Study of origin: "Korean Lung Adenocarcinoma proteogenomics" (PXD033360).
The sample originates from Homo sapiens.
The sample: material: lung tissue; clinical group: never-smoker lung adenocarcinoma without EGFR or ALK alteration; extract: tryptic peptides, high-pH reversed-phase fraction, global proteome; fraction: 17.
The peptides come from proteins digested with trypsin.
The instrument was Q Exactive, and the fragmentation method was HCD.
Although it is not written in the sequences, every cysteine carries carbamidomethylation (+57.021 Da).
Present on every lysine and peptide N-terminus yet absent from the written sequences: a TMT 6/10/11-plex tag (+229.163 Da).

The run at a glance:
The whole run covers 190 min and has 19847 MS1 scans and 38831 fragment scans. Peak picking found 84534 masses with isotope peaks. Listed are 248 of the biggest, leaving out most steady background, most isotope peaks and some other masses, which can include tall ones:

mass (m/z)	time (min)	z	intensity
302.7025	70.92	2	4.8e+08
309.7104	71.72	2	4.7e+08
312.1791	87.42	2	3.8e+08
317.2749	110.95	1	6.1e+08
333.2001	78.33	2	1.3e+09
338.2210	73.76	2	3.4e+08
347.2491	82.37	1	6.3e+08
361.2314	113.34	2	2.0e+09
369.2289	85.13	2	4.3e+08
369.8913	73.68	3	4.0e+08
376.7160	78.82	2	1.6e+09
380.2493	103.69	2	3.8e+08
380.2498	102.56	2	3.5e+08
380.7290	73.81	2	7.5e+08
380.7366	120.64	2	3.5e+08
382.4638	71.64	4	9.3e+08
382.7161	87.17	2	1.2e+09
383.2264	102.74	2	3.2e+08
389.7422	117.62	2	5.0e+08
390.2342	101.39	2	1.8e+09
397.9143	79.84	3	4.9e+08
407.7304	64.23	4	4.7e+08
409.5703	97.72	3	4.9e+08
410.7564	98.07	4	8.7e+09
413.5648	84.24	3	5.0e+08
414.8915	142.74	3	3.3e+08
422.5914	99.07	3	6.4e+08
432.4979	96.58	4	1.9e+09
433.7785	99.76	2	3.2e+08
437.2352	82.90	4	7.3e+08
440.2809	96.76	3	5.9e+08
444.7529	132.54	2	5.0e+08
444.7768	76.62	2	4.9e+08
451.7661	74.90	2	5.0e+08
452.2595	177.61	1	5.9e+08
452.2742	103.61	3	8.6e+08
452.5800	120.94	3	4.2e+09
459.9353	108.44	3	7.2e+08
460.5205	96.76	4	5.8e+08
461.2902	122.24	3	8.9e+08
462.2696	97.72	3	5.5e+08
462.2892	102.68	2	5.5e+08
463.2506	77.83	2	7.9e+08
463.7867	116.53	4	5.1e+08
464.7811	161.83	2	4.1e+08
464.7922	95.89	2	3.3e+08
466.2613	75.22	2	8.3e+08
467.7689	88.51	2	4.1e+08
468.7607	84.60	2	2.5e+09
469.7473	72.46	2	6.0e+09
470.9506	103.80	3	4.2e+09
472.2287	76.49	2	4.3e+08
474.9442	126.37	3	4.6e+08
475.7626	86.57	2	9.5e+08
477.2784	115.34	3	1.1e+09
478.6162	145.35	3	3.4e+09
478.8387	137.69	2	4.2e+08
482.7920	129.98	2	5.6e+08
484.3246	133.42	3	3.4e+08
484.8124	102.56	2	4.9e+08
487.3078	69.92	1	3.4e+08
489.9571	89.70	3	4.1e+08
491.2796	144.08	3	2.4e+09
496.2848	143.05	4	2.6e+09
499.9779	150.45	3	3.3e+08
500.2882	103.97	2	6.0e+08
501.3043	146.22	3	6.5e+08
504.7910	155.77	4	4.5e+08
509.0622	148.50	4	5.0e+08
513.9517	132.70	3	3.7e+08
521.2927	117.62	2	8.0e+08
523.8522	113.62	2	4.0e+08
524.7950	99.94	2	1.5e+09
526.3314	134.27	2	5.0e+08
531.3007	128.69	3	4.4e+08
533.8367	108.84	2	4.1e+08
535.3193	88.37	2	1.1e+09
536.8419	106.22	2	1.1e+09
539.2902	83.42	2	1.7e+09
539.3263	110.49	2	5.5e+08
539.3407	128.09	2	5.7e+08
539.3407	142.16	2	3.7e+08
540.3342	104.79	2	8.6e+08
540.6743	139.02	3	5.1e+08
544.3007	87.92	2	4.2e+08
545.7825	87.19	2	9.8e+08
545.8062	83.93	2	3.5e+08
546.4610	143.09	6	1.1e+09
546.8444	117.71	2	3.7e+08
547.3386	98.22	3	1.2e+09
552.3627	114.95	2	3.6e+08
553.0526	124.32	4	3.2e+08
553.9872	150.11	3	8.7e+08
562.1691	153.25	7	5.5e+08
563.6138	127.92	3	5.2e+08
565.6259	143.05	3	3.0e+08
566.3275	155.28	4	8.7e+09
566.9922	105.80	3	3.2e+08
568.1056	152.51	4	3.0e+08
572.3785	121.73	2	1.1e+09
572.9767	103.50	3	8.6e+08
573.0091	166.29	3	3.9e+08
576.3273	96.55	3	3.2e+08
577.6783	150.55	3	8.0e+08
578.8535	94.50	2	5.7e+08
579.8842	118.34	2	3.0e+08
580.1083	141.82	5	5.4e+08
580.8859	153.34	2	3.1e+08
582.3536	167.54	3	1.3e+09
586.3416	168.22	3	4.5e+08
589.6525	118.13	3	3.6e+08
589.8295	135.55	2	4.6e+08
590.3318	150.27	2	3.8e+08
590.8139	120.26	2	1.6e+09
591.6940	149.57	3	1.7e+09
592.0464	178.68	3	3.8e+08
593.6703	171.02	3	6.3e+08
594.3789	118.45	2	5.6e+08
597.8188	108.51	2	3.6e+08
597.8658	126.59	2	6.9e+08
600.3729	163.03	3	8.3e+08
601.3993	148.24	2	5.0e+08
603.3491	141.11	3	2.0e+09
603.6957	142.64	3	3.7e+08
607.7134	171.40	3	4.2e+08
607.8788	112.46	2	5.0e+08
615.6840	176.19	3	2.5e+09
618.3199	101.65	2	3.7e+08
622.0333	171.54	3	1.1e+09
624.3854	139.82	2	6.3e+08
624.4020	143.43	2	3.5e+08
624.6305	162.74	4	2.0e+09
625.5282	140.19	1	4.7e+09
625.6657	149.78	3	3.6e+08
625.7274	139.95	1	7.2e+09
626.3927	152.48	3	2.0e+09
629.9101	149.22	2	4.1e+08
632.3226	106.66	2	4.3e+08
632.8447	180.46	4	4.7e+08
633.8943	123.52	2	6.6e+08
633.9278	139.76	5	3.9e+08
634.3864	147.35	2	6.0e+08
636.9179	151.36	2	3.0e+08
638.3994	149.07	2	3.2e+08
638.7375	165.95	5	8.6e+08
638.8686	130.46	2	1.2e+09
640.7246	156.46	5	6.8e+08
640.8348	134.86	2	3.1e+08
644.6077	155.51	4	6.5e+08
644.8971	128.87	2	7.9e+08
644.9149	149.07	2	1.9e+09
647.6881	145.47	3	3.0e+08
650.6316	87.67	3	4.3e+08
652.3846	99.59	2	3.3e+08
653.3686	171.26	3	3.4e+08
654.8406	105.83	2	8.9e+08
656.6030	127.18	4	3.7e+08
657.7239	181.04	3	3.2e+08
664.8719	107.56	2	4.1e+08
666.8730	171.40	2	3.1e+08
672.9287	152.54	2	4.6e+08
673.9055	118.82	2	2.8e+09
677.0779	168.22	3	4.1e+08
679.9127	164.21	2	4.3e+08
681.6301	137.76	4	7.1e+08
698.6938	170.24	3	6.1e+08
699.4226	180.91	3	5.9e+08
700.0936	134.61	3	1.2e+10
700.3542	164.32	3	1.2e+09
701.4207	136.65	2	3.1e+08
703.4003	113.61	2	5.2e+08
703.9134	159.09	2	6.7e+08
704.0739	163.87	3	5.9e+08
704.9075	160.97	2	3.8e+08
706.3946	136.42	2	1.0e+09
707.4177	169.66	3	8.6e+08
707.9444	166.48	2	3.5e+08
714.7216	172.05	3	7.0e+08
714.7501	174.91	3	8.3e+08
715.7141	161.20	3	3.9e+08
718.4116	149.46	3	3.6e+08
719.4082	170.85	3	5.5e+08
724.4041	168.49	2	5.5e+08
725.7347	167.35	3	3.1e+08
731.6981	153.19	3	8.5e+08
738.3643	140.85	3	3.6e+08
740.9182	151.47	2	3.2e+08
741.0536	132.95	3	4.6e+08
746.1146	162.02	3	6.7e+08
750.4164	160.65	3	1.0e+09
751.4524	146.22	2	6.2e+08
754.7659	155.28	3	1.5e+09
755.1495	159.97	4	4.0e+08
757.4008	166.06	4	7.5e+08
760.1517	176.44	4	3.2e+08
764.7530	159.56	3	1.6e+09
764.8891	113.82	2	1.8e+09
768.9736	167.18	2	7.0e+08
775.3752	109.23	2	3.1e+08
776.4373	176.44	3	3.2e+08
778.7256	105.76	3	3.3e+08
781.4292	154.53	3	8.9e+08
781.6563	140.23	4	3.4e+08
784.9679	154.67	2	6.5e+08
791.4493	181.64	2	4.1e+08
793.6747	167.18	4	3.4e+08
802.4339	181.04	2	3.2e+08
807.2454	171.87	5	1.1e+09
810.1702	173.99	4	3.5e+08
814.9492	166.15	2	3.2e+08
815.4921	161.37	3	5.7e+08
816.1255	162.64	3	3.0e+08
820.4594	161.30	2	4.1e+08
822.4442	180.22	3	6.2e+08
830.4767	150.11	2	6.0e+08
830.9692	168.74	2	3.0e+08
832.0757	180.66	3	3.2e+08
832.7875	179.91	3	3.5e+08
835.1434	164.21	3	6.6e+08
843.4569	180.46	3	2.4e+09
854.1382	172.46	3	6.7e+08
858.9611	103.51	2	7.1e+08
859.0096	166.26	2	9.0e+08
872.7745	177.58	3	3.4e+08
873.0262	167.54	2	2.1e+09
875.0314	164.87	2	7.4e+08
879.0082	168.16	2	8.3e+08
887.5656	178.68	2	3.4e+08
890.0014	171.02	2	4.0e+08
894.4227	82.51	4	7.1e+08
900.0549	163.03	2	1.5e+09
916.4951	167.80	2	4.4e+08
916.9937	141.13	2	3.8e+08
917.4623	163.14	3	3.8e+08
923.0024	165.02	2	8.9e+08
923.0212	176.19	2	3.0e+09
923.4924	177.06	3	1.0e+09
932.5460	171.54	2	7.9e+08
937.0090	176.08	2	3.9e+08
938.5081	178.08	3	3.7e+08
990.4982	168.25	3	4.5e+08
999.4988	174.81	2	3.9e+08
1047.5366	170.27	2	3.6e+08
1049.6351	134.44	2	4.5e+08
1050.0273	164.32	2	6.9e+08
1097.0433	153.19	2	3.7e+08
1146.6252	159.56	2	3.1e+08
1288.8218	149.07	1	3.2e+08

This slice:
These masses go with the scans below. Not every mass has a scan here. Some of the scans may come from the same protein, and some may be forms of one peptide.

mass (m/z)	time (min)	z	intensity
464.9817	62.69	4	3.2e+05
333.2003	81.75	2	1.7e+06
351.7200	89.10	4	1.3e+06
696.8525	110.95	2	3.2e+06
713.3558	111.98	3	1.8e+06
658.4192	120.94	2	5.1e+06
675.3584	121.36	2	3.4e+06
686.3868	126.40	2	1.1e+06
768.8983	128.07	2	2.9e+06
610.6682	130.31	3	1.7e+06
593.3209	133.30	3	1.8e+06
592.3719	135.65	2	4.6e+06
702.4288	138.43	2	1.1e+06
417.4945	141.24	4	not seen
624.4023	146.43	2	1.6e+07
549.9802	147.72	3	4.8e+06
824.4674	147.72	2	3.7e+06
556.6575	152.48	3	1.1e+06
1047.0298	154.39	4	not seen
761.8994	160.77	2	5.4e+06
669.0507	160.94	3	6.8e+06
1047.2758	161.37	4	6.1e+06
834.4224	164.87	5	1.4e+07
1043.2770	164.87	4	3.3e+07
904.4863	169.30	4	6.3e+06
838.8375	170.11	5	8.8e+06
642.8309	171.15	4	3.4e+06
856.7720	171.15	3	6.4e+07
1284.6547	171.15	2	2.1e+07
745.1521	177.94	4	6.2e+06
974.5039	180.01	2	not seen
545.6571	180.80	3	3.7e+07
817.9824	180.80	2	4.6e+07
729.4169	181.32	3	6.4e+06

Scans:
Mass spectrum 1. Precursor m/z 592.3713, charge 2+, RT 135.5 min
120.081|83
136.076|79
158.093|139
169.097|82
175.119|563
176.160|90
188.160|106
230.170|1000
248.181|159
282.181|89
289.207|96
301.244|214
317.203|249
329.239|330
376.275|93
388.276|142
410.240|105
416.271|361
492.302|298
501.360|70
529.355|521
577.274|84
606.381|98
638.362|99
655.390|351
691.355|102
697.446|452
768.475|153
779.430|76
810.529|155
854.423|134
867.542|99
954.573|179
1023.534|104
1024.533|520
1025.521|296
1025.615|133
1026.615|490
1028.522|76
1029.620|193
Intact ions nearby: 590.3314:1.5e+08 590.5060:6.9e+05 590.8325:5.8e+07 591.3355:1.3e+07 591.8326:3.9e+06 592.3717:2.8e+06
Leading candidate: SVLPALQAR (high)
Peak identities: y1-17 at 158.093, y1 at 175.119, intact tag at 230.170, internal LPA at 282.181, a1 at 289.207, b1 at 317.203, a2 at 388.276, internal PALQ at 410.240, b2 at 416.271, a3 at 501.360, b3 at 529.355, y6-17 at 638.362, y6 at 655.390, b5 at 697.446, y7 at 768.475, b6 at 810.529, y8 at 867.542

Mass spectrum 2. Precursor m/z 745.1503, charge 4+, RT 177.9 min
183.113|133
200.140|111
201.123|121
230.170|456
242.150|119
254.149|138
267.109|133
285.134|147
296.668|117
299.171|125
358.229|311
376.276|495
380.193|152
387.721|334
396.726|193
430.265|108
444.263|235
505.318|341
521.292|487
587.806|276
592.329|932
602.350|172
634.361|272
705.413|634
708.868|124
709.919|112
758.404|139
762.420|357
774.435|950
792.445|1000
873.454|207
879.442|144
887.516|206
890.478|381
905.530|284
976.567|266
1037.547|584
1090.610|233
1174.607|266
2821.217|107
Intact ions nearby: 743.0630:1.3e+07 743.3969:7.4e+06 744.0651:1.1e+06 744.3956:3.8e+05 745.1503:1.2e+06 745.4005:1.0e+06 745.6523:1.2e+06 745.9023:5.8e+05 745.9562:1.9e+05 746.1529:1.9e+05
Leading candidate: QYALSLANLQMVLEHFQQEEK (high)
Peak identities: internal LS-18 at 183.113, internal LS at 201.123, intact tag at 230.170, internal LQ at 242.150, internal EH at 267.109, internal HF at 285.134, internal LAN at 299.171, b1 at 358.229, y1 at 376.276, internal LEH at 380.193, y2 at 505.318, b2 at 521.292, y7(2+) at 587.806, b3 at 592.329, y3 at 634.361, b4 at 705.413, y9(2+) at 708.868, y10(2+) at 758.404, y4 at 762.420, b5-18 at 774.435, b5 at 792.445, y5-17 at 873.454, y12-17(2+) at 879.442, b6-18 at 887.516, y5 at 890.478, b6 at 905.530, b7 at 976.567, y6 at 1037.547, b8 at 1090.610, y7 at 1174.607

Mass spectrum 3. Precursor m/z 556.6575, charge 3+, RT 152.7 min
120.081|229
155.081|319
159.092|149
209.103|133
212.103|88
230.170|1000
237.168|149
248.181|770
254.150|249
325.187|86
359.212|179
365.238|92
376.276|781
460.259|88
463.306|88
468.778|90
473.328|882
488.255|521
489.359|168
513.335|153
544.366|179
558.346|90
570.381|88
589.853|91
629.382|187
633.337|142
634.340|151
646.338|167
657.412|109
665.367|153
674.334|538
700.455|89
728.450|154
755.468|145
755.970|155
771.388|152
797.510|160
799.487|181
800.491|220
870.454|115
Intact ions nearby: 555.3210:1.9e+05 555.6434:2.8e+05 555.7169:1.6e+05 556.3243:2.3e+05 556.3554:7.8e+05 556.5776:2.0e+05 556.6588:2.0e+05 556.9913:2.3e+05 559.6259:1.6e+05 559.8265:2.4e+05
Leading candidate: EEWPVPGVAPK via the M+1 peak (high)
Peak identities: internal PG at 155.081, immonium W at 159.092, intact tag at 230.170, y2(2+) at 237.168, internal VPG at 254.150, internal PGVA at 325.187, b1 at 359.212, y1 at 376.276, a2 at 460.259, y2 at 473.328, b2 at 488.255, y3 at 544.366, a3 at 646.338, b3 at 674.334, y5 at 700.455, b4 at 771.388, y6 at 797.510, b5 at 870.454

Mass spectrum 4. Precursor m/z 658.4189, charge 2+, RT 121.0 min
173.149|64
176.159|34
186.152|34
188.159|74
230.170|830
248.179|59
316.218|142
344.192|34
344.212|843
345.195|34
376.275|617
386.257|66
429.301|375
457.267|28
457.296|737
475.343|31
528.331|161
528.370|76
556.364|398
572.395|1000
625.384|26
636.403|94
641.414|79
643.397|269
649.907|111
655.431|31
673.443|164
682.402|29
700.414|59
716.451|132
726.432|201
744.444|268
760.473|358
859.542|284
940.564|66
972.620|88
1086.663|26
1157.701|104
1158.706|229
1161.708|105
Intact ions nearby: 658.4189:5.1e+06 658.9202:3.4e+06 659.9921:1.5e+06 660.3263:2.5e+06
Leading candidate: NIVSTPVK (high)
Peak identities: intact tag at 230.170, a1 at 316.218, b1 at 344.212, y1 at 376.275, a2 at 429.301, b2 at 457.296, y2 at 475.343, a3 at 528.370, b3 at 556.364, y3 at 572.395, b4-18 at 625.384, b4 at 643.397, precursor-17(2+) at 649.907, y4-18 at 655.431, y4 at 673.443, a5 at 716.451, b5-18 at 726.432, b5 at 744.444, y5 at 760.473, y6 at 859.542, b7 at 940.564, y7 at 972.620

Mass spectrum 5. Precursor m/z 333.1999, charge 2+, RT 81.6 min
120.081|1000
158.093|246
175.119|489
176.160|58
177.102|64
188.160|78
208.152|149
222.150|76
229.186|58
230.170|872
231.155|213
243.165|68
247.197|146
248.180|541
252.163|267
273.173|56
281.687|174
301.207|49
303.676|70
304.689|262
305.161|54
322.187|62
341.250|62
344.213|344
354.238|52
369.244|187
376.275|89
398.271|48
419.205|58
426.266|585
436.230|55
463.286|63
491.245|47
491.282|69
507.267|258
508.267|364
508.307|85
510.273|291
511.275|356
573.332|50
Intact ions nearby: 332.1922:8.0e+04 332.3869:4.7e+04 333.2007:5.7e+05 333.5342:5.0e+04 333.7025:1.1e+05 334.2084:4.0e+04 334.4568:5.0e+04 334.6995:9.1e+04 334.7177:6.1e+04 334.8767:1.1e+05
Leading candidate: no confident match

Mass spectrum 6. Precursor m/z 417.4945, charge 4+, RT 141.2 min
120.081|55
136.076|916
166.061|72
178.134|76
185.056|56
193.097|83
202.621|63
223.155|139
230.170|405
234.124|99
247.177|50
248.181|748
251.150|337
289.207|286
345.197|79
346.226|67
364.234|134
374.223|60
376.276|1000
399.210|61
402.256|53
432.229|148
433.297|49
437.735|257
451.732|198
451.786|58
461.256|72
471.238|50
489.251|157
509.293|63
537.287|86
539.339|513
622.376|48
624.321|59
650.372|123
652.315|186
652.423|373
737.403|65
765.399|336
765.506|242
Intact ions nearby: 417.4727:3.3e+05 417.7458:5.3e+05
Leading candidate: DSGYLHLLYK (high)
Peak identities: immonium Y at 136.076, internal LH-28 at 223.155, intact tag at 230.170, internal LH at 251.150, b1 at 345.197, internal LHL at 364.234, y1 at 376.276, b2 at 432.229, b6(2+) at 451.732, y5(2+) at 451.786, a3 at 461.256, b3-18 at 471.238, b3 at 489.251, y2 at 539.339, a4 at 624.321, b4 at 652.315, y3 at 652.423, a5 at 737.403, b5 at 765.399, y4 at 765.506

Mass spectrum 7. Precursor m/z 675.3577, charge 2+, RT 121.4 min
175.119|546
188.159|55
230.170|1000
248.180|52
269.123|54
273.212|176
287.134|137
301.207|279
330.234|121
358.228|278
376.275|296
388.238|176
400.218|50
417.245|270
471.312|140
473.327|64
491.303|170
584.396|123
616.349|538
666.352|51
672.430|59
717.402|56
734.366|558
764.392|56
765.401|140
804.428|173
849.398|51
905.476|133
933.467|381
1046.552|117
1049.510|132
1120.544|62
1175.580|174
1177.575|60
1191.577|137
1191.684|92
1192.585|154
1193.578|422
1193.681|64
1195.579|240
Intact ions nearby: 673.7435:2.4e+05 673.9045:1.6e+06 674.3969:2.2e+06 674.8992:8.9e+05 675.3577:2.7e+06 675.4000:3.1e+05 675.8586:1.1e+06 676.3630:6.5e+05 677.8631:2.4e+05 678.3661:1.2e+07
Leading candidate: ASLDTSELER (high)
Peak identities: y1 at 175.119, intact tag at 230.170, a1 at 273.212, y2-17 at 287.134, b1 at 301.207, b2 at 388.238, y3-17 at 400.218, y3 at 417.245, a3 at 473.327, b4 at 616.349, precursor-18(2+) at 666.352, b5 at 717.402, y6 at 734.366, b6 at 804.428, y7 at 849.398, a7 at 905.476, b7 at 933.467, b8 at 1046.552, y9 at 1049.510

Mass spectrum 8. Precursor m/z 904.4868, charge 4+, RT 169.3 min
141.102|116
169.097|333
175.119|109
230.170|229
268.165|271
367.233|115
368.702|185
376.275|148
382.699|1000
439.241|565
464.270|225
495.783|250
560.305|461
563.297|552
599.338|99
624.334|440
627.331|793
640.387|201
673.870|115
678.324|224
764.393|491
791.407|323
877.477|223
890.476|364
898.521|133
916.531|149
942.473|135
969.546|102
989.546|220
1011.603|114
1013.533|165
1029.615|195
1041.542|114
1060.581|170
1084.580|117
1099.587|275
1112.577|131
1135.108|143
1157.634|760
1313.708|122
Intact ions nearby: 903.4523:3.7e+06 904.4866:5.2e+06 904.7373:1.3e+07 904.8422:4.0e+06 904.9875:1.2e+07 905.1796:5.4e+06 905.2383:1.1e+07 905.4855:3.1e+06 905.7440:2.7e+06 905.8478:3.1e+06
Leading candidate: AYYHLLEQVAPKGDEEGVPAVVIDMSGLR (high)
Peak identities: internal AP-28 at 141.102, internal AP at 169.097, y1 at 175.119, intact tag at 230.170, internal VAP at 268.165, internal VPAV at 367.233, b4(2+) at 382.699, b5(2+) at 439.241, b2 at 464.270, b6(2+) at 495.783, b7(2+) at 560.305, y5 at 563.297, a3 at 599.338, b8(2+) at 624.334, b3 at 627.331, b9(2+) at 673.870, y6 at 678.324, b4 at 764.393, y7 at 791.407, b5 at 877.477, y8 at 890.476, y9 at 989.546, y10 at 1060.581, y19(2+) at 1099.587, y20(2+) at 1135.108, y11 at 1157.634
Another precursor seems to contribute: LGQSVTTIPTVGFNVETVTYK (3+, m/z 904.84): y1 at 376.275, y3 at 640.387, b7 at 916.531, y6 at 969.546, b8 at 1029.615

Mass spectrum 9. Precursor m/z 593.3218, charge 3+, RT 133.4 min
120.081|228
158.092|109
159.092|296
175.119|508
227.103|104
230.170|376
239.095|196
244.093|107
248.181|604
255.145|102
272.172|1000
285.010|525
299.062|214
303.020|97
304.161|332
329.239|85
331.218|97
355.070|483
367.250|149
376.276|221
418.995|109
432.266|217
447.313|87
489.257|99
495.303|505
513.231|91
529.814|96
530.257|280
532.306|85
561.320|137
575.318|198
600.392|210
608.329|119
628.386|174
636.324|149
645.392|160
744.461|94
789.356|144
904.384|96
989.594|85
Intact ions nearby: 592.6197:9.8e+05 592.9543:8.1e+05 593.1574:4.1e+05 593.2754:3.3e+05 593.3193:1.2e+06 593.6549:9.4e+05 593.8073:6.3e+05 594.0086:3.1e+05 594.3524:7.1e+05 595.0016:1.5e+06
Leading candidate: RYLVLDCVPEER (high)
Peak identities: y1-17 at 158.092, y1 at 175.119, intact tag at 230.170, y2 at 304.161, b6(2+) at 495.303, y4-17 at 513.231, y4 at 530.257, b2-17 at 532.306, b7(2+) at 575.318, b3-17 at 645.392, b4-17 at 744.461, y6 at 789.356, y7 at 904.384, b6 at 989.594

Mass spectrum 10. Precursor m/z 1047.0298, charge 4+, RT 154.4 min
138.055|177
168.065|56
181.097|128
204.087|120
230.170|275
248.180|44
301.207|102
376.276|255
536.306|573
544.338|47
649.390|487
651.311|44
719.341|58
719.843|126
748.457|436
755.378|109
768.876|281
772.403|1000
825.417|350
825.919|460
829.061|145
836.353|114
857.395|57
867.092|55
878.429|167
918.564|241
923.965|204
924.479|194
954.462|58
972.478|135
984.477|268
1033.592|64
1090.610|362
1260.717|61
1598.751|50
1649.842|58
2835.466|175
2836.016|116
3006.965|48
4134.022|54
Leading candidate: ALENDPDCRHVIPM[Oxidation]NPNTNDLFNAVGDGIVLCK via the M+2 peak (low); ALENDPDCRHVIP[Oxidation]MNPNTNDLFNAVGDGIVLCK via the M+2 peak (very low); ALENDPDCRHVIPMNP[Oxidation]NTNDLFNAVGDGIVLCK via the M+2 peak (very low)
Peak identities under the best match: intact tag at 230.170, b1 at 301.207, y1 at 376.276, y2 at 536.306, y3 at 649.390, b10(2+) at 719.341, b10(2+) isotope at 719.843, y4 at 748.457, b5-17 at 755.378, b11(2+) at 768.876, b5 at 772.403, b12(2+) at 825.417, b12(2+) isotope at 825.919, y6 at 918.564, b7 at 984.477, y7 at 1033.592, y8 at 1090.610, y10 at 1260.717

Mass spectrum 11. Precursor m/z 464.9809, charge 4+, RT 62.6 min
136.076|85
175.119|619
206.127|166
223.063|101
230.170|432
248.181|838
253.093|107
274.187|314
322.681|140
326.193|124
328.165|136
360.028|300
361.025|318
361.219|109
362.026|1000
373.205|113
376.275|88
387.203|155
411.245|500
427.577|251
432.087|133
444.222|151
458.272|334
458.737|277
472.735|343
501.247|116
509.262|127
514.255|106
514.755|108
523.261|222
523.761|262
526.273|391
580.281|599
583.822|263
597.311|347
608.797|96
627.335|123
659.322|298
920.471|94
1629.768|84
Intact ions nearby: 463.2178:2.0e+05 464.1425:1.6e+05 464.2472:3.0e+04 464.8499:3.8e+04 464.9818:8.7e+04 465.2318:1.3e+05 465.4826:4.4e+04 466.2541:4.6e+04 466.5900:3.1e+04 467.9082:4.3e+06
Leading candidate: REEENGTNTADHVR (high)
Peak identities: y1 at 175.119, y3(2+) at 206.127, intact tag at 230.170, internal DH at 253.093, y2 at 274.187, b3(2+) at 322.681, b4(2+) at 387.203, y3 at 411.245, b5(2+) at 444.222, b6(2+) at 472.735, b7-18(2+) at 514.255, b7-18(2+) isotope at 514.755, b7(2+) at 523.261, b7(2+) isotope at 523.761, y4 at 526.273, b8(2+) at 580.281, y5 at 597.311, b3-17 at 627.335

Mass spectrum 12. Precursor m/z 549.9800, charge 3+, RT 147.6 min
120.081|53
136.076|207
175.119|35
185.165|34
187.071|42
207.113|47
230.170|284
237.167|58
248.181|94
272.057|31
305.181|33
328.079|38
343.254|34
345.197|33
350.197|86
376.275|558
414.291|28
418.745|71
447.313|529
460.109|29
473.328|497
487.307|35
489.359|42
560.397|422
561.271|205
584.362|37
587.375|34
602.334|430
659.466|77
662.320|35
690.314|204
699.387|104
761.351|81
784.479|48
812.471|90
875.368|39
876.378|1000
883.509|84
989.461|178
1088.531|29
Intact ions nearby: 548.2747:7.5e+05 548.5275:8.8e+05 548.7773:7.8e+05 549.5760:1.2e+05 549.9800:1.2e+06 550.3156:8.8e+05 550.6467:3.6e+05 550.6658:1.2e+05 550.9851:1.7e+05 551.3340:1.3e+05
Leading candidate: DTDEADLVLAK (high)
Peak identities: internal AD at 187.071, intact tag at 230.170, b1 at 345.197, y1 at 376.275, y2 at 447.313, y3 at 560.397, b3 at 561.271, y4 at 659.466, a4 at 662.320, b4 at 690.314, b5 at 761.351, b6 at 876.378, b7 at 989.461, b8 at 1088.531

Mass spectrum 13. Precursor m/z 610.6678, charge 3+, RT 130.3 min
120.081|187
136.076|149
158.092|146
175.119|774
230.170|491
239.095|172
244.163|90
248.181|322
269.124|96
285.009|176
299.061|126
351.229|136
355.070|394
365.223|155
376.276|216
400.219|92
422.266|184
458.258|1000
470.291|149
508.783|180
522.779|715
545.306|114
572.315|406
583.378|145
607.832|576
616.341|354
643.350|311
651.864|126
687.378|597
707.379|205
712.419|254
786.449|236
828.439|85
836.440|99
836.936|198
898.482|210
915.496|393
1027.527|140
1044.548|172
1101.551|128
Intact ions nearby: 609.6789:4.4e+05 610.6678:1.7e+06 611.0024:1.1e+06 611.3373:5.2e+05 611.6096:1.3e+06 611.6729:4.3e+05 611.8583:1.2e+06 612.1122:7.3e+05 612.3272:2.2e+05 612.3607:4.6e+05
Leading candidate: TRLEADEVAAQLER (high)
Peak identities: y1-17 at 158.092, y1 at 175.119, intact tag at 230.170, b2(2+) at 244.163, b4(2+) at 365.223, y3-17 at 400.219, b6(2+) at 458.258, b2-17 at 470.291, b7(2+) at 522.779, y4 at 545.306, b8(2+) at 572.315, b3-17 at 583.378, b9(2+) at 607.832, y5 at 616.341, b10(2+) at 643.350, y6 at 687.378, b11(2+) at 707.379, b4-17 at 712.419, y7 at 786.449, b13(2+) at 828.439, b6-17 at 898.482, precursor(2+) at 915.496, b7-17 at 1027.527, b7 at 1044.548, y10 at 1101.551

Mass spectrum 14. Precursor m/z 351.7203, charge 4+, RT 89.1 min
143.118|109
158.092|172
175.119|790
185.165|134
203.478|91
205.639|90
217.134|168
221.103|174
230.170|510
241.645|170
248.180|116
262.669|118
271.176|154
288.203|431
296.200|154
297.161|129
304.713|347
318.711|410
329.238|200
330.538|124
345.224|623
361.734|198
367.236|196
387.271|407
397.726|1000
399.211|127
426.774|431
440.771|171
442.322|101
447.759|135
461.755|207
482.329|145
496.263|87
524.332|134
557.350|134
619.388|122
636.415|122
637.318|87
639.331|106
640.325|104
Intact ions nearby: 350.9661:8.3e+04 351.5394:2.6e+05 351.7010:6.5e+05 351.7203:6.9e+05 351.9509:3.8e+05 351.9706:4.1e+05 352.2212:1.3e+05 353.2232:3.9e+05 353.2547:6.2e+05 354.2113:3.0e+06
Leading candidate: RLHPFHVIR (high)
Peak identities: y1-17 at 158.092, y1 at 175.119, intact tag at 230.170, y4(2+) at 262.669, y2-17 at 271.176, y2 at 288.203, b3(2+) at 318.711, b4(2+) at 367.236, y3 at 387.271, b5(2+) at 440.771, b2-17 at 482.329, y4 at 524.332, b3-17 at 619.388, b3 at 636.415

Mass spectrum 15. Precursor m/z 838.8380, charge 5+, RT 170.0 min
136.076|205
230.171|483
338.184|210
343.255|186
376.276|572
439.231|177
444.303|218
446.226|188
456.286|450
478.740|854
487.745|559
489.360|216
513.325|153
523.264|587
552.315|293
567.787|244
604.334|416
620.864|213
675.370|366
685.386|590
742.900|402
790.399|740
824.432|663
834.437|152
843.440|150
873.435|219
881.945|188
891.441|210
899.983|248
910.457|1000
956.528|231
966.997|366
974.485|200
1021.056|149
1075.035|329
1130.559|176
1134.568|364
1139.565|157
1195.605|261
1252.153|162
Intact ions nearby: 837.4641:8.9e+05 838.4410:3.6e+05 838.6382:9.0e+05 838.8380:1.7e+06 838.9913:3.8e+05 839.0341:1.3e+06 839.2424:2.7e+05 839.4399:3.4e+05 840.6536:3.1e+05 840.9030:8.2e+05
Leading candidate: LTCADTTAALLTSHLLQSEIGDYDETLDREHLK via the M+2 peak (high)
Peak identities: immonium Y at 136.076, intact tag at 230.171, internal SHL at 338.184, b1 at 343.255, y1 at 376.276, internal LTSH at 439.231, b2 at 444.303, y5(2+) at 456.286, y2 at 489.360, b3 at 604.334, y8(2+) at 620.864, b4 at 675.370, y9(2+) at 685.386, y10(2+) at 742.900, b5 at 790.399, y11(2+) at 824.432, b14-18(2+) at 834.437, b14(2+) at 843.440, b6-18 at 873.435, y12(2+) at 881.945, b6 at 891.441, b15(2+) at 899.983, y13(2+) at 910.457, b16(2+) at 956.528, y14(2+) at 966.997, b7-18 at 974.485, y16(2+) at 1075.035, y17-17(2+) at 1130.559, b9 at 1134.568, y18(2+) at 1195.605, y19(2+) at 1252.153

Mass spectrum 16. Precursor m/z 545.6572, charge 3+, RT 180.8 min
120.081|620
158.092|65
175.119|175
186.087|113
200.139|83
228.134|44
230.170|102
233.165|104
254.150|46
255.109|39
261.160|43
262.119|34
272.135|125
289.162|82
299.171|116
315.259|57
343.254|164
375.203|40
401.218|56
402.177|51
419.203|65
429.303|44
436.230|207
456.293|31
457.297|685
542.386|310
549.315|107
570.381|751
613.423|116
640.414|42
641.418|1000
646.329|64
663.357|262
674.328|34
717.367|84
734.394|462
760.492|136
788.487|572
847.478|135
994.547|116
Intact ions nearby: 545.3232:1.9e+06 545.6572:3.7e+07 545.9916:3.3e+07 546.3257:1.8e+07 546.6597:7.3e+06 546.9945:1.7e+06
Leading candidate: LNLAFIANLFNR (high)
Peak identities: immonium F at 120.081, y1-17 at 158.092, y1 at 175.119, internal AN at 186.087, internal NL-28 at 200.139, internal NL at 228.134, intact tag at 230.170, internal FI-28 at 233.165, internal FI at 261.160, internal FN at 262.119, y2-17 at 272.135, y2 at 289.162, internal NLA at 299.171, a1 at 315.259, b1 at 343.254, internal NLF at 375.203, y3-17 at 419.203, a2 at 429.303, y3 at 436.230, b2 at 457.297, a3 at 542.386, y4 at 549.315, b3 at 570.381, a4 at 613.423, b4 at 641.418, y5-17 at 646.329, y5 at 663.357, y6-17 at 717.367, y6 at 734.394, a5 at 760.492, b5 at 788.487, y7 at 847.478, y8 at 994.547

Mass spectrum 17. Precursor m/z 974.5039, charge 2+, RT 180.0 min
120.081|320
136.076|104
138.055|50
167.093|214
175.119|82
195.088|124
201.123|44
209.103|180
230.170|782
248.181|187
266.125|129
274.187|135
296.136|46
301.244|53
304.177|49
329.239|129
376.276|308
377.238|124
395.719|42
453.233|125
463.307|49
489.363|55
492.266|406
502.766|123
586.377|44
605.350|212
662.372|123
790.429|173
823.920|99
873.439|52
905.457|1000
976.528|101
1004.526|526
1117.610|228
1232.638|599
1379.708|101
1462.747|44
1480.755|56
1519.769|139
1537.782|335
Leading candidate: FDLGQDVIDFTGHALA (high)
Peak identities: immonium F at 120.081, internal GH-28 at 167.093, internal GH at 195.088, internal HA at 209.103, intact tag at 230.170, internal GHA at 266.125, internal TGH at 296.136, b1 at 377.238, b2 at 492.266, b3 at 605.350, b4 at 662.372, b5 at 790.429, b14(2+) at 873.439, b6 at 905.457, a7 at 976.528, b7 at 1004.526, b8 at 1117.610, b9 at 1232.638, b10 at 1379.708, b11-18 at 1462.747, b11 at 1480.755, b12-18 at 1519.769, b12 at 1537.782

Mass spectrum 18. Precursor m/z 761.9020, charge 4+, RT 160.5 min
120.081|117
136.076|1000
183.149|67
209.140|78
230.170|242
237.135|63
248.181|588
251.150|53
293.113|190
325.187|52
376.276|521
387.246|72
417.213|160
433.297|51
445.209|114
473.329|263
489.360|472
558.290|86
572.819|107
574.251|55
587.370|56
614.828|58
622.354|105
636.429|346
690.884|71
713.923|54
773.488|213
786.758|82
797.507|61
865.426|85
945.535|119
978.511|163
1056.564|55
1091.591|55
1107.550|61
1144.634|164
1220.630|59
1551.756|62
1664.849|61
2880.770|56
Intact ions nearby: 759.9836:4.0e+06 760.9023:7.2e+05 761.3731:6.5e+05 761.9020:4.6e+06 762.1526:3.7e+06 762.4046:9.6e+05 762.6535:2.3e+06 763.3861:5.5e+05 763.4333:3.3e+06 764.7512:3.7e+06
Leading candidate: QGLYELSASN[Ammonia-loss]FELHVAQGDHFIK (very low)
Peak identities: immonium F at 120.081, immonium Y at 136.076, internal HV-28 at 209.140, intact tag at 230.170, internal HV at 237.135, internal LH at 251.150, internal YE at 293.113, y1 at 376.276, y4(2+) at 387.246, y2 at 489.360, y8(2+) at 572.819, y9(2+) at 622.354, y3 at 636.429, y10(2+) at 690.884, y4 at 773.488, y6 at 945.535, y7-17 at 1056.564, b8 at 1091.591, y8 at 1144.634, b12 at 1551.756, b13 at 1664.849

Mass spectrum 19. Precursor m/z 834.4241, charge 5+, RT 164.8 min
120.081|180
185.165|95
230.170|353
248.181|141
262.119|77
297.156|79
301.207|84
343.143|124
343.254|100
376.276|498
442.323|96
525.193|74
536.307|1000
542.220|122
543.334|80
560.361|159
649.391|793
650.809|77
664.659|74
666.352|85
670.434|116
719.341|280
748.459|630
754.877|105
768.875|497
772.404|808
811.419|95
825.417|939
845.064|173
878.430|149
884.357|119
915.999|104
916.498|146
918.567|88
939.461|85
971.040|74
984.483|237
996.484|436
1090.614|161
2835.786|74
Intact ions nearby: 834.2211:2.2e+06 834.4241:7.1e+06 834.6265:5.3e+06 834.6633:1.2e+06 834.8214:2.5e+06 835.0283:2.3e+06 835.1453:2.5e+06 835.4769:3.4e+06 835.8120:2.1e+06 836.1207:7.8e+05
Leading candidate: ALENDPDCRHVIPMNPNTNDLFNAVGDGIVLCK via the M+1 peak (fairly high)
Peak identities: immonium F at 120.081, intact tag at 230.170, internal FN at 262.119, b1 at 301.207, internal PMN at 343.143, y1 at 376.276, y2 at 536.307, internal PNTND at 542.220, b3 at 543.334, y3 at 649.391, b9(2+) at 650.809, b15(3+) at 664.659, b10(2+) at 719.341, y4 at 748.459, b11(2+) at 768.875, b5 at 772.404, b12(2+) at 825.417, b20(3+) at 845.064, y6 at 918.567, b14(2+) at 939.461, b7 at 984.483, b15(2+) at 996.484, y8 at 1090.614

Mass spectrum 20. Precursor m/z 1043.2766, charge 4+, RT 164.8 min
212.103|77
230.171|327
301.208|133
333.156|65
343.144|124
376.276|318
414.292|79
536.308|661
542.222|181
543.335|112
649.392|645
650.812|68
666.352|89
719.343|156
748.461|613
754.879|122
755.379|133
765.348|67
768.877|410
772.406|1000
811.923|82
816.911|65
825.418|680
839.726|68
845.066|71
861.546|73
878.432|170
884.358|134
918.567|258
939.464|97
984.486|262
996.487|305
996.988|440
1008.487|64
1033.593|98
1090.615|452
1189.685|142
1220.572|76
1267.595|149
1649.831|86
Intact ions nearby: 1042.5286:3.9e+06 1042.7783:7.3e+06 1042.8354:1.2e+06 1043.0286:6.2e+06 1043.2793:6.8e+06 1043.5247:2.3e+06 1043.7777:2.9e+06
Leading candidate: ALENDPDCRHVIPMNPNTN[Deamidated]DLFNAVGDGIVLCK via the M+2 peak (very low); ALENDPDCRHVIPMNPN[Deamidated]TNDLFNAVGDGIVLCK via the M+2 peak (very low); ALENDPDCRHVIPMNPNTNDLFNAVGDGIVLCK via the M+3 peak (very low); ALENDPDCRHVIPMN[Deamidated]PNTNDLFNAVGDGIVLCK via the M+2 peak (very low)
Peak identities under the best match: internal NP at 212.103, intact tag at 230.171, b1 at 301.208, internal FNA at 333.156, internal PMN at 343.144, y1 at 376.276, b2 at 414.292, y2 at 536.308, b3 at 543.335, y3 at 649.392, b9(2+) at 650.812, b10(2+) at 719.343, y4 at 748.461, b5-17 at 755.379, internal PDCRHV at 765.348, b11(2+) at 768.877, b5 at 772.406, b12-17(2+) at 816.911, b12(2+) at 825.418, y5 at 861.546, y6 at 918.567, b14(2+) at 939.464, b7 at 984.486, b15(2+) at 996.487, b15(2+) isotope at 996.988, y7 at 1033.593, y8 at 1090.615, y9 at 1189.685, b20(2+) at 1267.595, b12 at 1649.831

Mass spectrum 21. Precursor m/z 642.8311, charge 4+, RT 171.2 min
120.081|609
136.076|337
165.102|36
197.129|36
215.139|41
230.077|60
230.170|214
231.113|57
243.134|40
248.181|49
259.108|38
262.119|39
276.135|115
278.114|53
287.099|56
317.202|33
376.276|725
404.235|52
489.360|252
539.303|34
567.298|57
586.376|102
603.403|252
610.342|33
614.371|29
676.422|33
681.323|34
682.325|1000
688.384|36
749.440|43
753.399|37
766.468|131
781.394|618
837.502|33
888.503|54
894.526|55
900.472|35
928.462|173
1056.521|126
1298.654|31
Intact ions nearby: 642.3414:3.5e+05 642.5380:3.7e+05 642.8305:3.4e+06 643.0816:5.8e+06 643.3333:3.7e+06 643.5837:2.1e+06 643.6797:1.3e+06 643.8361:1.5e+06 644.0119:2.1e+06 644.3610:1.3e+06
Leading candidate: SSYDVFQLEFNDGAYNIK (high)
Peak identities: immonium F at 120.081, immonium Y at 136.076, internal LE-28 at 215.139, internal ND at 230.077, intact tag at 230.170, internal LE at 243.134, internal FN at 262.119, internal FQ at 276.135, internal YN at 278.114, internal NDG at 287.099, b1 at 317.202, y1 at 376.276, b2 at 404.235, y2 at 489.360, a3 at 539.303, b3 at 567.298, y3-17 at 586.376, y3 at 603.403, b4 at 682.325, y4-17 at 749.440, a5 at 753.399, y4 at 766.468, b5 at 781.394, y5 at 837.502, y6 at 894.526, a6 at 900.472, b6 at 928.462, b7 at 1056.521, b9 at 1298.654

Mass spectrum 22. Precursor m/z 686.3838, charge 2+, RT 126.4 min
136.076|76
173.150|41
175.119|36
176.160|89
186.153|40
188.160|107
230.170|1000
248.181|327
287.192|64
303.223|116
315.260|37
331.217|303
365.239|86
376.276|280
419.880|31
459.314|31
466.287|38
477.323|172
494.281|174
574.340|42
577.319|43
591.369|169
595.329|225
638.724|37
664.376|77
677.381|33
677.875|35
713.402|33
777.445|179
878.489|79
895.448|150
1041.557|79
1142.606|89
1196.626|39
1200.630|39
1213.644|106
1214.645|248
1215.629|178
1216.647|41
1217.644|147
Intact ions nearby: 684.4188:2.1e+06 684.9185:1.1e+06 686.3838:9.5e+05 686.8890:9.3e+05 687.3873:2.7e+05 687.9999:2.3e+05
Leading candidate: TYTWNTK (high)
Peak identities: immonium Y at 136.076, intact tag at 230.170, a1 at 303.223, b1 at 331.217, y1 at 376.276, y2-18 at 459.314, a2 at 466.287, y2 at 477.323, b2 at 494.281, y3-17 at 574.340, b3-18 at 577.319, y3 at 591.369, b3 at 595.329, precursor-18(2+) at 677.381, precursor-17(2+) at 677.875, y4 at 777.445, y5 at 878.489, b5 at 895.448, y6 at 1041.557

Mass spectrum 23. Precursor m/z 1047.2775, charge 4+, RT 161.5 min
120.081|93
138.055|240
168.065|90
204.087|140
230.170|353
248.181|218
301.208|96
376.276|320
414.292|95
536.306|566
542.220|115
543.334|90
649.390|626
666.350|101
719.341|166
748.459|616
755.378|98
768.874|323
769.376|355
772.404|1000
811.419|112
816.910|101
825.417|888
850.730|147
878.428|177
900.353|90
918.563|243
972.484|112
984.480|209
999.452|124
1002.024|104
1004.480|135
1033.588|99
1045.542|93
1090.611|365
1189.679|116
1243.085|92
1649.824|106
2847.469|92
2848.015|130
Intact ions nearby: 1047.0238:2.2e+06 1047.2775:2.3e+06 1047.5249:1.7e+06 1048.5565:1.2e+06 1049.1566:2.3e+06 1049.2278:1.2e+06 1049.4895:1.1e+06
Leading candidate: ALENDPDCRHVIPM[Oxidation]NPNTNDLFNAVGDGIVLCK via the M+3 peak (medium); ALENDPDCRHVIP[Oxidation]MNPNTNDLFNAVGDGIVLCK via the M+3 peak (very low)
Peak identities under the best match: immonium F at 120.081, intact tag at 230.170, b1 at 301.208, y1 at 376.276, b2 at 414.292, y2 at 536.306, internal PNTND at 542.220, b3 at 543.334, y3 at 649.390, b10(2+) at 719.341, y4 at 748.459, b5-17 at 755.378, b11(2+) at 768.874, b11(2+) isotope at 769.376, b5 at 772.404, b12-17(2+) at 816.910, b12(2+) at 825.417, y6 at 918.563, b7 at 984.480, b15(2+) at 1004.480, y7 at 1033.588, y8 at 1090.611, y9 at 1189.679, b12 at 1649.824

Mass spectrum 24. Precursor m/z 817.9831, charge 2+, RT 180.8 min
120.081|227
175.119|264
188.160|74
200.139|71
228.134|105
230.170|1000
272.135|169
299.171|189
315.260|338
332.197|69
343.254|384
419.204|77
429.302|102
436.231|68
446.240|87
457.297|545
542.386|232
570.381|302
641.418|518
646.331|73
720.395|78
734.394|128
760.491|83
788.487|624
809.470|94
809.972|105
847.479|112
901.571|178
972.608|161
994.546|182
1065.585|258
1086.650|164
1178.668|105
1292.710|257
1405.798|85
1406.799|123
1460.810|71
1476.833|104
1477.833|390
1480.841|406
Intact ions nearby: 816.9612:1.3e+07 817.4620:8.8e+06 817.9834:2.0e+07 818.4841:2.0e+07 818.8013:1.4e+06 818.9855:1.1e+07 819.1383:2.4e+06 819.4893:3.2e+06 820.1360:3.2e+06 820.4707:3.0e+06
The same neutral mass as scan 16, in a different charge state and at about the same time. The peaks in common include that scan's b3, b4, b5, y1, y3, y6, y7 and y8.
Leading candidate: LNLAFIANLFNR (high)
Peak identities: immonium F at 120.081, y1 at 175.119, internal NL-28 at 200.139, internal NL at 228.134, intact tag at 230.170, y2-17 at 272.135, internal NLA at 299.171, a1 at 315.260, internal LAF at 332.197, b1 at 343.254, y3-17 at 419.204, a2 at 429.302, y3 at 436.231, internal NLAF at 446.240, b2 at 457.297, a3 at 542.386, b3 at 570.381, b4 at 641.418, y5-17 at 646.331, y6 at 734.394, a5 at 760.491, b5 at 788.487, precursor-17(2+) at 809.470, precursor-17(2+) isotope at 809.972, y7 at 847.479, b6 at 901.571, b7 at 972.608, y8 at 994.546, y9 at 1065.585, b8 at 1086.650, y10 at 1178.668, y11 at 1292.710

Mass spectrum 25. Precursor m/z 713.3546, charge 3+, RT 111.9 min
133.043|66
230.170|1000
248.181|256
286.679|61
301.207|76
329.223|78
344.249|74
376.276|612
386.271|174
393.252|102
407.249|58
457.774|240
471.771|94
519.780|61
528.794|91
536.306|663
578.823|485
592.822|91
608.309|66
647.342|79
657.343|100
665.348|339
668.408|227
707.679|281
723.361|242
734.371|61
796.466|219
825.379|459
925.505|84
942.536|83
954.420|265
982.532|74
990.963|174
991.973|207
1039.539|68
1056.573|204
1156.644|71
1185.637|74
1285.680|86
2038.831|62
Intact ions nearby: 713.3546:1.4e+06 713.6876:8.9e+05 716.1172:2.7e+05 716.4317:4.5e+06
Leading candidate: RWLQEGGQECECK (high)
Peak identities: immonium C(cam) at 133.043, intact tag at 230.170, b2(2+) at 286.679, y1 at 376.276, b1 at 386.271, b4(2+) at 407.249, b5(2+) at 471.771, b7(2+) at 528.794, y2 at 536.306, b8(2+) at 592.822, y3-18 at 647.342, b9(2+) at 657.343, y3 at 665.348, b3-17 at 668.408, precursor-17(3+) at 707.679, b4-17 at 796.466, y4 at 825.379, b5-17 at 925.505, b5 at 942.536, y5 at 954.420, b6-17 at 982.532, b7 at 1056.573

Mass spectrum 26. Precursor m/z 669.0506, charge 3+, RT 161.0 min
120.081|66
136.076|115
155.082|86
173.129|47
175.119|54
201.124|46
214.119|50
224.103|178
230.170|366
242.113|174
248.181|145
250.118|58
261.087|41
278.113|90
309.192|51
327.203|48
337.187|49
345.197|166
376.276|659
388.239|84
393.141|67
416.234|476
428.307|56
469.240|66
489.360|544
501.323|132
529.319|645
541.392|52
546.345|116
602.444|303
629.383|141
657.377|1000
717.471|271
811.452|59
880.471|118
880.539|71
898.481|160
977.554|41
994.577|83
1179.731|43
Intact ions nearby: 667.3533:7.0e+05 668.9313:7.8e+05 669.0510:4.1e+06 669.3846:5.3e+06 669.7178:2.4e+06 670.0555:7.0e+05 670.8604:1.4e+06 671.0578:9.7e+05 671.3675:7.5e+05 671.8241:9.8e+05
Leading candidate: DAIQPGSINYDLLK (high)
Peak identities: immonium Y at 136.076, internal PG at 155.082, internal SI-28 at 173.129, internal SI at 201.124, internal PGS-18 at 224.103, intact tag at 230.170, internal PGS at 242.113, internal NY-28 at 250.118, internal NY at 278.113, b1 at 345.197, y1 at 376.276, a2 at 388.239, internal NYD at 393.141, b2 at 416.234, internal PGSIN at 469.240, y2 at 489.360, a3 at 501.323, b3 at 529.319, y3 at 602.444, a4 at 629.383, b4 at 657.377, y4 at 717.471, b6 at 811.452, b7-18 at 880.471, y5 at 880.539, b7 at 898.481, y6-17 at 977.554, y6 at 994.577

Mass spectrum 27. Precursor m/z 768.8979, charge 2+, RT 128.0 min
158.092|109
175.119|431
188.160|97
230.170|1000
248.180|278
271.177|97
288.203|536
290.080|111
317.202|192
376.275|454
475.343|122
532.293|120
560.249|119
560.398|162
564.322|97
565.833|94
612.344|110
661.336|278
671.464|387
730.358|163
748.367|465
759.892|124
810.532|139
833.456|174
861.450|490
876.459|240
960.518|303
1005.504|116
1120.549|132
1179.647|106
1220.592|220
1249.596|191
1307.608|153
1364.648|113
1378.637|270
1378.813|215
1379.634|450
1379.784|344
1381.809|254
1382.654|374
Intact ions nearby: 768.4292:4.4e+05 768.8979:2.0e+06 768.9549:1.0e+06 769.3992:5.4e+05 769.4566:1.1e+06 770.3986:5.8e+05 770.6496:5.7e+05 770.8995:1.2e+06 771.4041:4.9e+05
Leading candidate: SSQESIVCELR (high)
Peak identities: y1-17 at 158.092, y1 at 175.119, intact tag at 230.170, y2-17 at 271.177, y2 at 288.203, internal CE at 290.080, b1 at 317.202, b3 at 532.293, y4-17 at 560.249, b4 at 661.336, b5-18 at 730.358, b5 at 748.367, precursor-18(2+) at 759.892, a6 at 833.456, b6 at 861.450, y7 at 876.459, b7 at 960.518, y8 at 1005.504, b8 at 1120.549, y10 at 1220.592, b9 at 1249.596

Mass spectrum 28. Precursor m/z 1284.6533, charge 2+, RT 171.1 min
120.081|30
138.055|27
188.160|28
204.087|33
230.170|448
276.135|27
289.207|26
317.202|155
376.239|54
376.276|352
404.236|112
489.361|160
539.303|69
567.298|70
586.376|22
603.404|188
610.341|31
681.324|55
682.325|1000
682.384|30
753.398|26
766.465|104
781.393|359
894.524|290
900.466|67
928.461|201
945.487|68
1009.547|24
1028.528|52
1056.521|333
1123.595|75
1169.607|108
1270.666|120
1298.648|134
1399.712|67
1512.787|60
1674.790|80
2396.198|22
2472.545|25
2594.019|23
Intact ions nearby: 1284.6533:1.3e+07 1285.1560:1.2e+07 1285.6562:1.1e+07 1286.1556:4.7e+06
Same neutral mass as scan 21, in a different charge state and at about the same time. The peaks in common include scan 21's b6, b7, b9, y1, y2, y3, y4 and y6.
Leading candidate: SSYDVFQLEFNDGAYNIK (high)
Peak identities: immonium F at 120.081, intact tag at 230.170, internal FQ at 276.135, a1 at 289.207, b1 at 317.202, a2 at 376.239, y1 at 376.276, b2 at 404.236, y2 at 489.361, a3 at 539.303, b3 at 567.298, y3-17 at 586.376, y3 at 603.404, b4 at 682.325, a5 at 753.398, y4 at 766.465, b5 at 781.393, y6 at 894.524, a6 at 900.466, b6 at 928.461, y7 at 1009.547, a7 at 1028.528, b7 at 1056.521, y8 at 1123.595, b8 at 1169.607, y9 at 1270.666, b9 at 1298.648, y10 at 1399.712, y11 at 1512.787, b12 at 1674.790

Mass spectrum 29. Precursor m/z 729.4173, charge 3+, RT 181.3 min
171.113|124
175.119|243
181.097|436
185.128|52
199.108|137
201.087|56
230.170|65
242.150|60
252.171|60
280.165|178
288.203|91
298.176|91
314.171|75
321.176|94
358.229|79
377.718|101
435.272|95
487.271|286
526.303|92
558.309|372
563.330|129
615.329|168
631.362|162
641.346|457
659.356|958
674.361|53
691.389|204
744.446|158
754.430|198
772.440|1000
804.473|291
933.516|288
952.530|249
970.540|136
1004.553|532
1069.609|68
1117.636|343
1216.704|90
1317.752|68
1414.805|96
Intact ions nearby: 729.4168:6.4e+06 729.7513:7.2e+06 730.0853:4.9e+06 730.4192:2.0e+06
Leading candidate: GAEATLPTVIAELQQFLR (high)
Peak identities: internal PT-28 at 171.113, y1 at 175.119, internal PT-18 at 181.097, internal IA at 185.128, internal PT at 199.108, internal AE at 201.087, intact tag at 230.170, internal LQ at 242.150, internal PTV-18 at 280.165, y2 at 288.203, internal PTV at 298.176, internal IAE at 314.171, b2 at 358.229, y3 at 435.272, b3 at 487.271, b4 at 558.309, y4 at 563.330, a5 at 631.362, b5-18 at 641.346, b5 at 659.356, y5-17 at 674.361, y5 at 691.389, a6 at 744.446, b6-18 at 754.430, b6 at 772.440, y6 at 804.473, y7 at 933.516, b8-18 at 952.530, b8 at 970.540, y8 at 1004.553, b9 at 1069.609, y9 at 1117.636, y10 at 1216.704, y11 at 1317.752, y12 at 1414.805

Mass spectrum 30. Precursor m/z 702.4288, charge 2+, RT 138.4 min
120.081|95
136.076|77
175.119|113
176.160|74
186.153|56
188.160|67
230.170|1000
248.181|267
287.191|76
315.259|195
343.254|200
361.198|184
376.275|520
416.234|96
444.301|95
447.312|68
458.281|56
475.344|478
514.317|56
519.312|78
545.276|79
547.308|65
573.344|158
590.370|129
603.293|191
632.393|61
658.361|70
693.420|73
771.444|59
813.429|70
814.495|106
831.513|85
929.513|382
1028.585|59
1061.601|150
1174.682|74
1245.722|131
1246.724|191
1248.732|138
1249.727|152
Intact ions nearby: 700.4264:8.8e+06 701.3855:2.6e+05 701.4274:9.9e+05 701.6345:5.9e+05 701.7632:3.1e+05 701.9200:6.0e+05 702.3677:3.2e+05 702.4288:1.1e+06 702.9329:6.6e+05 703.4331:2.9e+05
Leading candidate: LTEQLDVK (high)
Peak identities: intact tag at 230.170, a1 at 315.259, b1 at 343.254, y1 at 376.275, b2 at 444.301, y2 at 475.344, b3 at 573.344, y3 at 590.370, precursor-18(2+) at 693.420, y5 at 831.513, b6 at 929.513, b7 at 1028.585, y7 at 1061.601

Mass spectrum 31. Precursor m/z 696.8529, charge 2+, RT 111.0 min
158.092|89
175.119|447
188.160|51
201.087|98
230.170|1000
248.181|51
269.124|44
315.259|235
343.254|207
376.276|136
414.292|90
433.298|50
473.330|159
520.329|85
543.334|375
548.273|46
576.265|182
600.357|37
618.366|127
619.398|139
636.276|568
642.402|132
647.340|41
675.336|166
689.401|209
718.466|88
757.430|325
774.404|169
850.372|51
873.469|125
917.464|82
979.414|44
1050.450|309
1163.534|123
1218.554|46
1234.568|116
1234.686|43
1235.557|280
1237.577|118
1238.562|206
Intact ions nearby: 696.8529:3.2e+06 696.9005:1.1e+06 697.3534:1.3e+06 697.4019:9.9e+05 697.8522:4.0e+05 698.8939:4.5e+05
Leading candidate: IAEVDCTAER (high)
Peak identities: y1-17 at 158.092, y1 at 175.119, internal AE at 201.087, intact tag at 230.170, a1 at 315.259, b1 at 343.254, b2 at 414.292, b3 at 543.334, y5 at 636.276, b4 at 642.402, b5 at 757.430, y7 at 850.372, b6 at 917.464, y8 at 979.414, y9 at 1050.450
Another precursor seems to contribute: GCEVVVSGK (2+, m/z 696.90): y1 at 376.276, y2 at 433.298, y3 at 520.329, b3 at 576.265, y4 at 619.398, b4 at 675.336, y5 at 718.466, b5 at 774.404, b6 at 873.469

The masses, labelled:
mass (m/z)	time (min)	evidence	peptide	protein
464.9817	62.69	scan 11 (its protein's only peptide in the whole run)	REEENGTNTADHVR	RALGAPA1 (rests on one peptide)
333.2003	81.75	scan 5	unlabelled	-
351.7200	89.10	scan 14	RLHPFHVIR	RPL10 (or a close relative)
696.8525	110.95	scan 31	IAEVDCTAER	TXNDC5
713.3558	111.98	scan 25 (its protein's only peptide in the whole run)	RWLQEGGQECECK	CXCL17 (rests on one peptide)
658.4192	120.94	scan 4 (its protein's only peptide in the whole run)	NIVSTPVK	HMGCL (rests on one peptide)
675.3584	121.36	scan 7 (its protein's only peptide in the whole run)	ASLDTSELER	TRIO (rests on one peptide)
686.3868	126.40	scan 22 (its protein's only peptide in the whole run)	TYTWNTK	PRPF40A (rests on one peptide)
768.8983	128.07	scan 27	SSQESIVCELR	CDKN2AIP
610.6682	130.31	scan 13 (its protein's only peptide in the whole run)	TRLEADEVAAQLER	ODF2 (rests on one peptide)
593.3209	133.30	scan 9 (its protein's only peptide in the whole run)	RYLVLDCVPEER	TCERG1 (rests on one peptide)
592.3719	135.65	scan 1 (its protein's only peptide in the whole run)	SVLPALQAR	TEP1 (rests on one peptide)
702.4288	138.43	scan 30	LTEQLDVK	TRIP11
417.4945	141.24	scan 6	DSGYLHLLYK	NUP214
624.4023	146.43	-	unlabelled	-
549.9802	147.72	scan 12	DTDEADLVLAK	CBX5
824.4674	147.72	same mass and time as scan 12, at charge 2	DTDEADLVLAK	CBX5
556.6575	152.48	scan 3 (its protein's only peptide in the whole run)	EEWPVPGVAPK via the M+1 peak	PPP1R18 (rests on one peptide)
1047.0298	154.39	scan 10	ALENDPDCRHVIPM[Oxidation]NPNTNDLFNAVGDGIVLCK via the M+2 peak (uncertain)	LCP1, if the peptide is right
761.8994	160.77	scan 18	QGLYELSASN[Ammonia-loss]FELHVAQGDHFIK (only a guess)	TXNDC5, if the peptide is right
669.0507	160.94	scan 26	DAIQPGSINYDLLK	LCP1
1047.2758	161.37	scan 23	ALENDPDCRHVIPM[Oxidation]NPNTNDLFNAVGDGIVLCK via the M+3 peak (site uncertain)	LCP1
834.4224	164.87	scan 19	ALENDPDCRHVIPMNPNTNDLFNAVGDGIVLCK via the M+1 peak	LCP1
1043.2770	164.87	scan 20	ALENDPDCRHVIPMNPNTN[Deamidated]DLFNAVGDGIVLCK via the M+2 peak (uncertain)	LCP1
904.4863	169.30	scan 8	AYYHLLEQVAPKGDEEGVPAVVIDMSGLR	LCP1
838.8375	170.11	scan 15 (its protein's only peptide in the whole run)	LTCADTTAALLTSHLLQSEIGDYDETLDREHLK via the M+2 peak	FARP2 (rests on one peptide)
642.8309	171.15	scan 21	SSYDVFQLEFNDGAYNIK	FSCN1
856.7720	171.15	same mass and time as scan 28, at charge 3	SSYDVFQLEFNDGAYNIK	FSCN1
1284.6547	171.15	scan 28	SSYDVFQLEFNDGAYNIK	FSCN1
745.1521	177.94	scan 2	QYALSLANLQMVLEHFQQEEK	TRIP11
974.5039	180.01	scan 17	FDLGQDVIDFTGHALA	GDI2 (or a close relative)
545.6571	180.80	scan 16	LNLAFIANLFNR	LCP1
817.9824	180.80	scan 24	LNLAFIANLFNR	LCP1
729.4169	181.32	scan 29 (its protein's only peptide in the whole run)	GAEATLPTVIAELQQFLR	PIGO (rests on one peptide)

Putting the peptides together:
- Scans 2 and 30: 2 peptides of Thyroid receptor-interacting protein 11 (TRIP11, Q15643). These scans cover residues 1668-1688 and 1736-1743 of its 1979 residues.
- Scans 8, 16, 19, 20, 23, 24 and 26: 4 peptides of Plastin-2 (LCP1, P13796). These scans cover residues 133-165, 298-326, 362-373 and 557-570 of its 627 residues. Scan 10 may belong here too.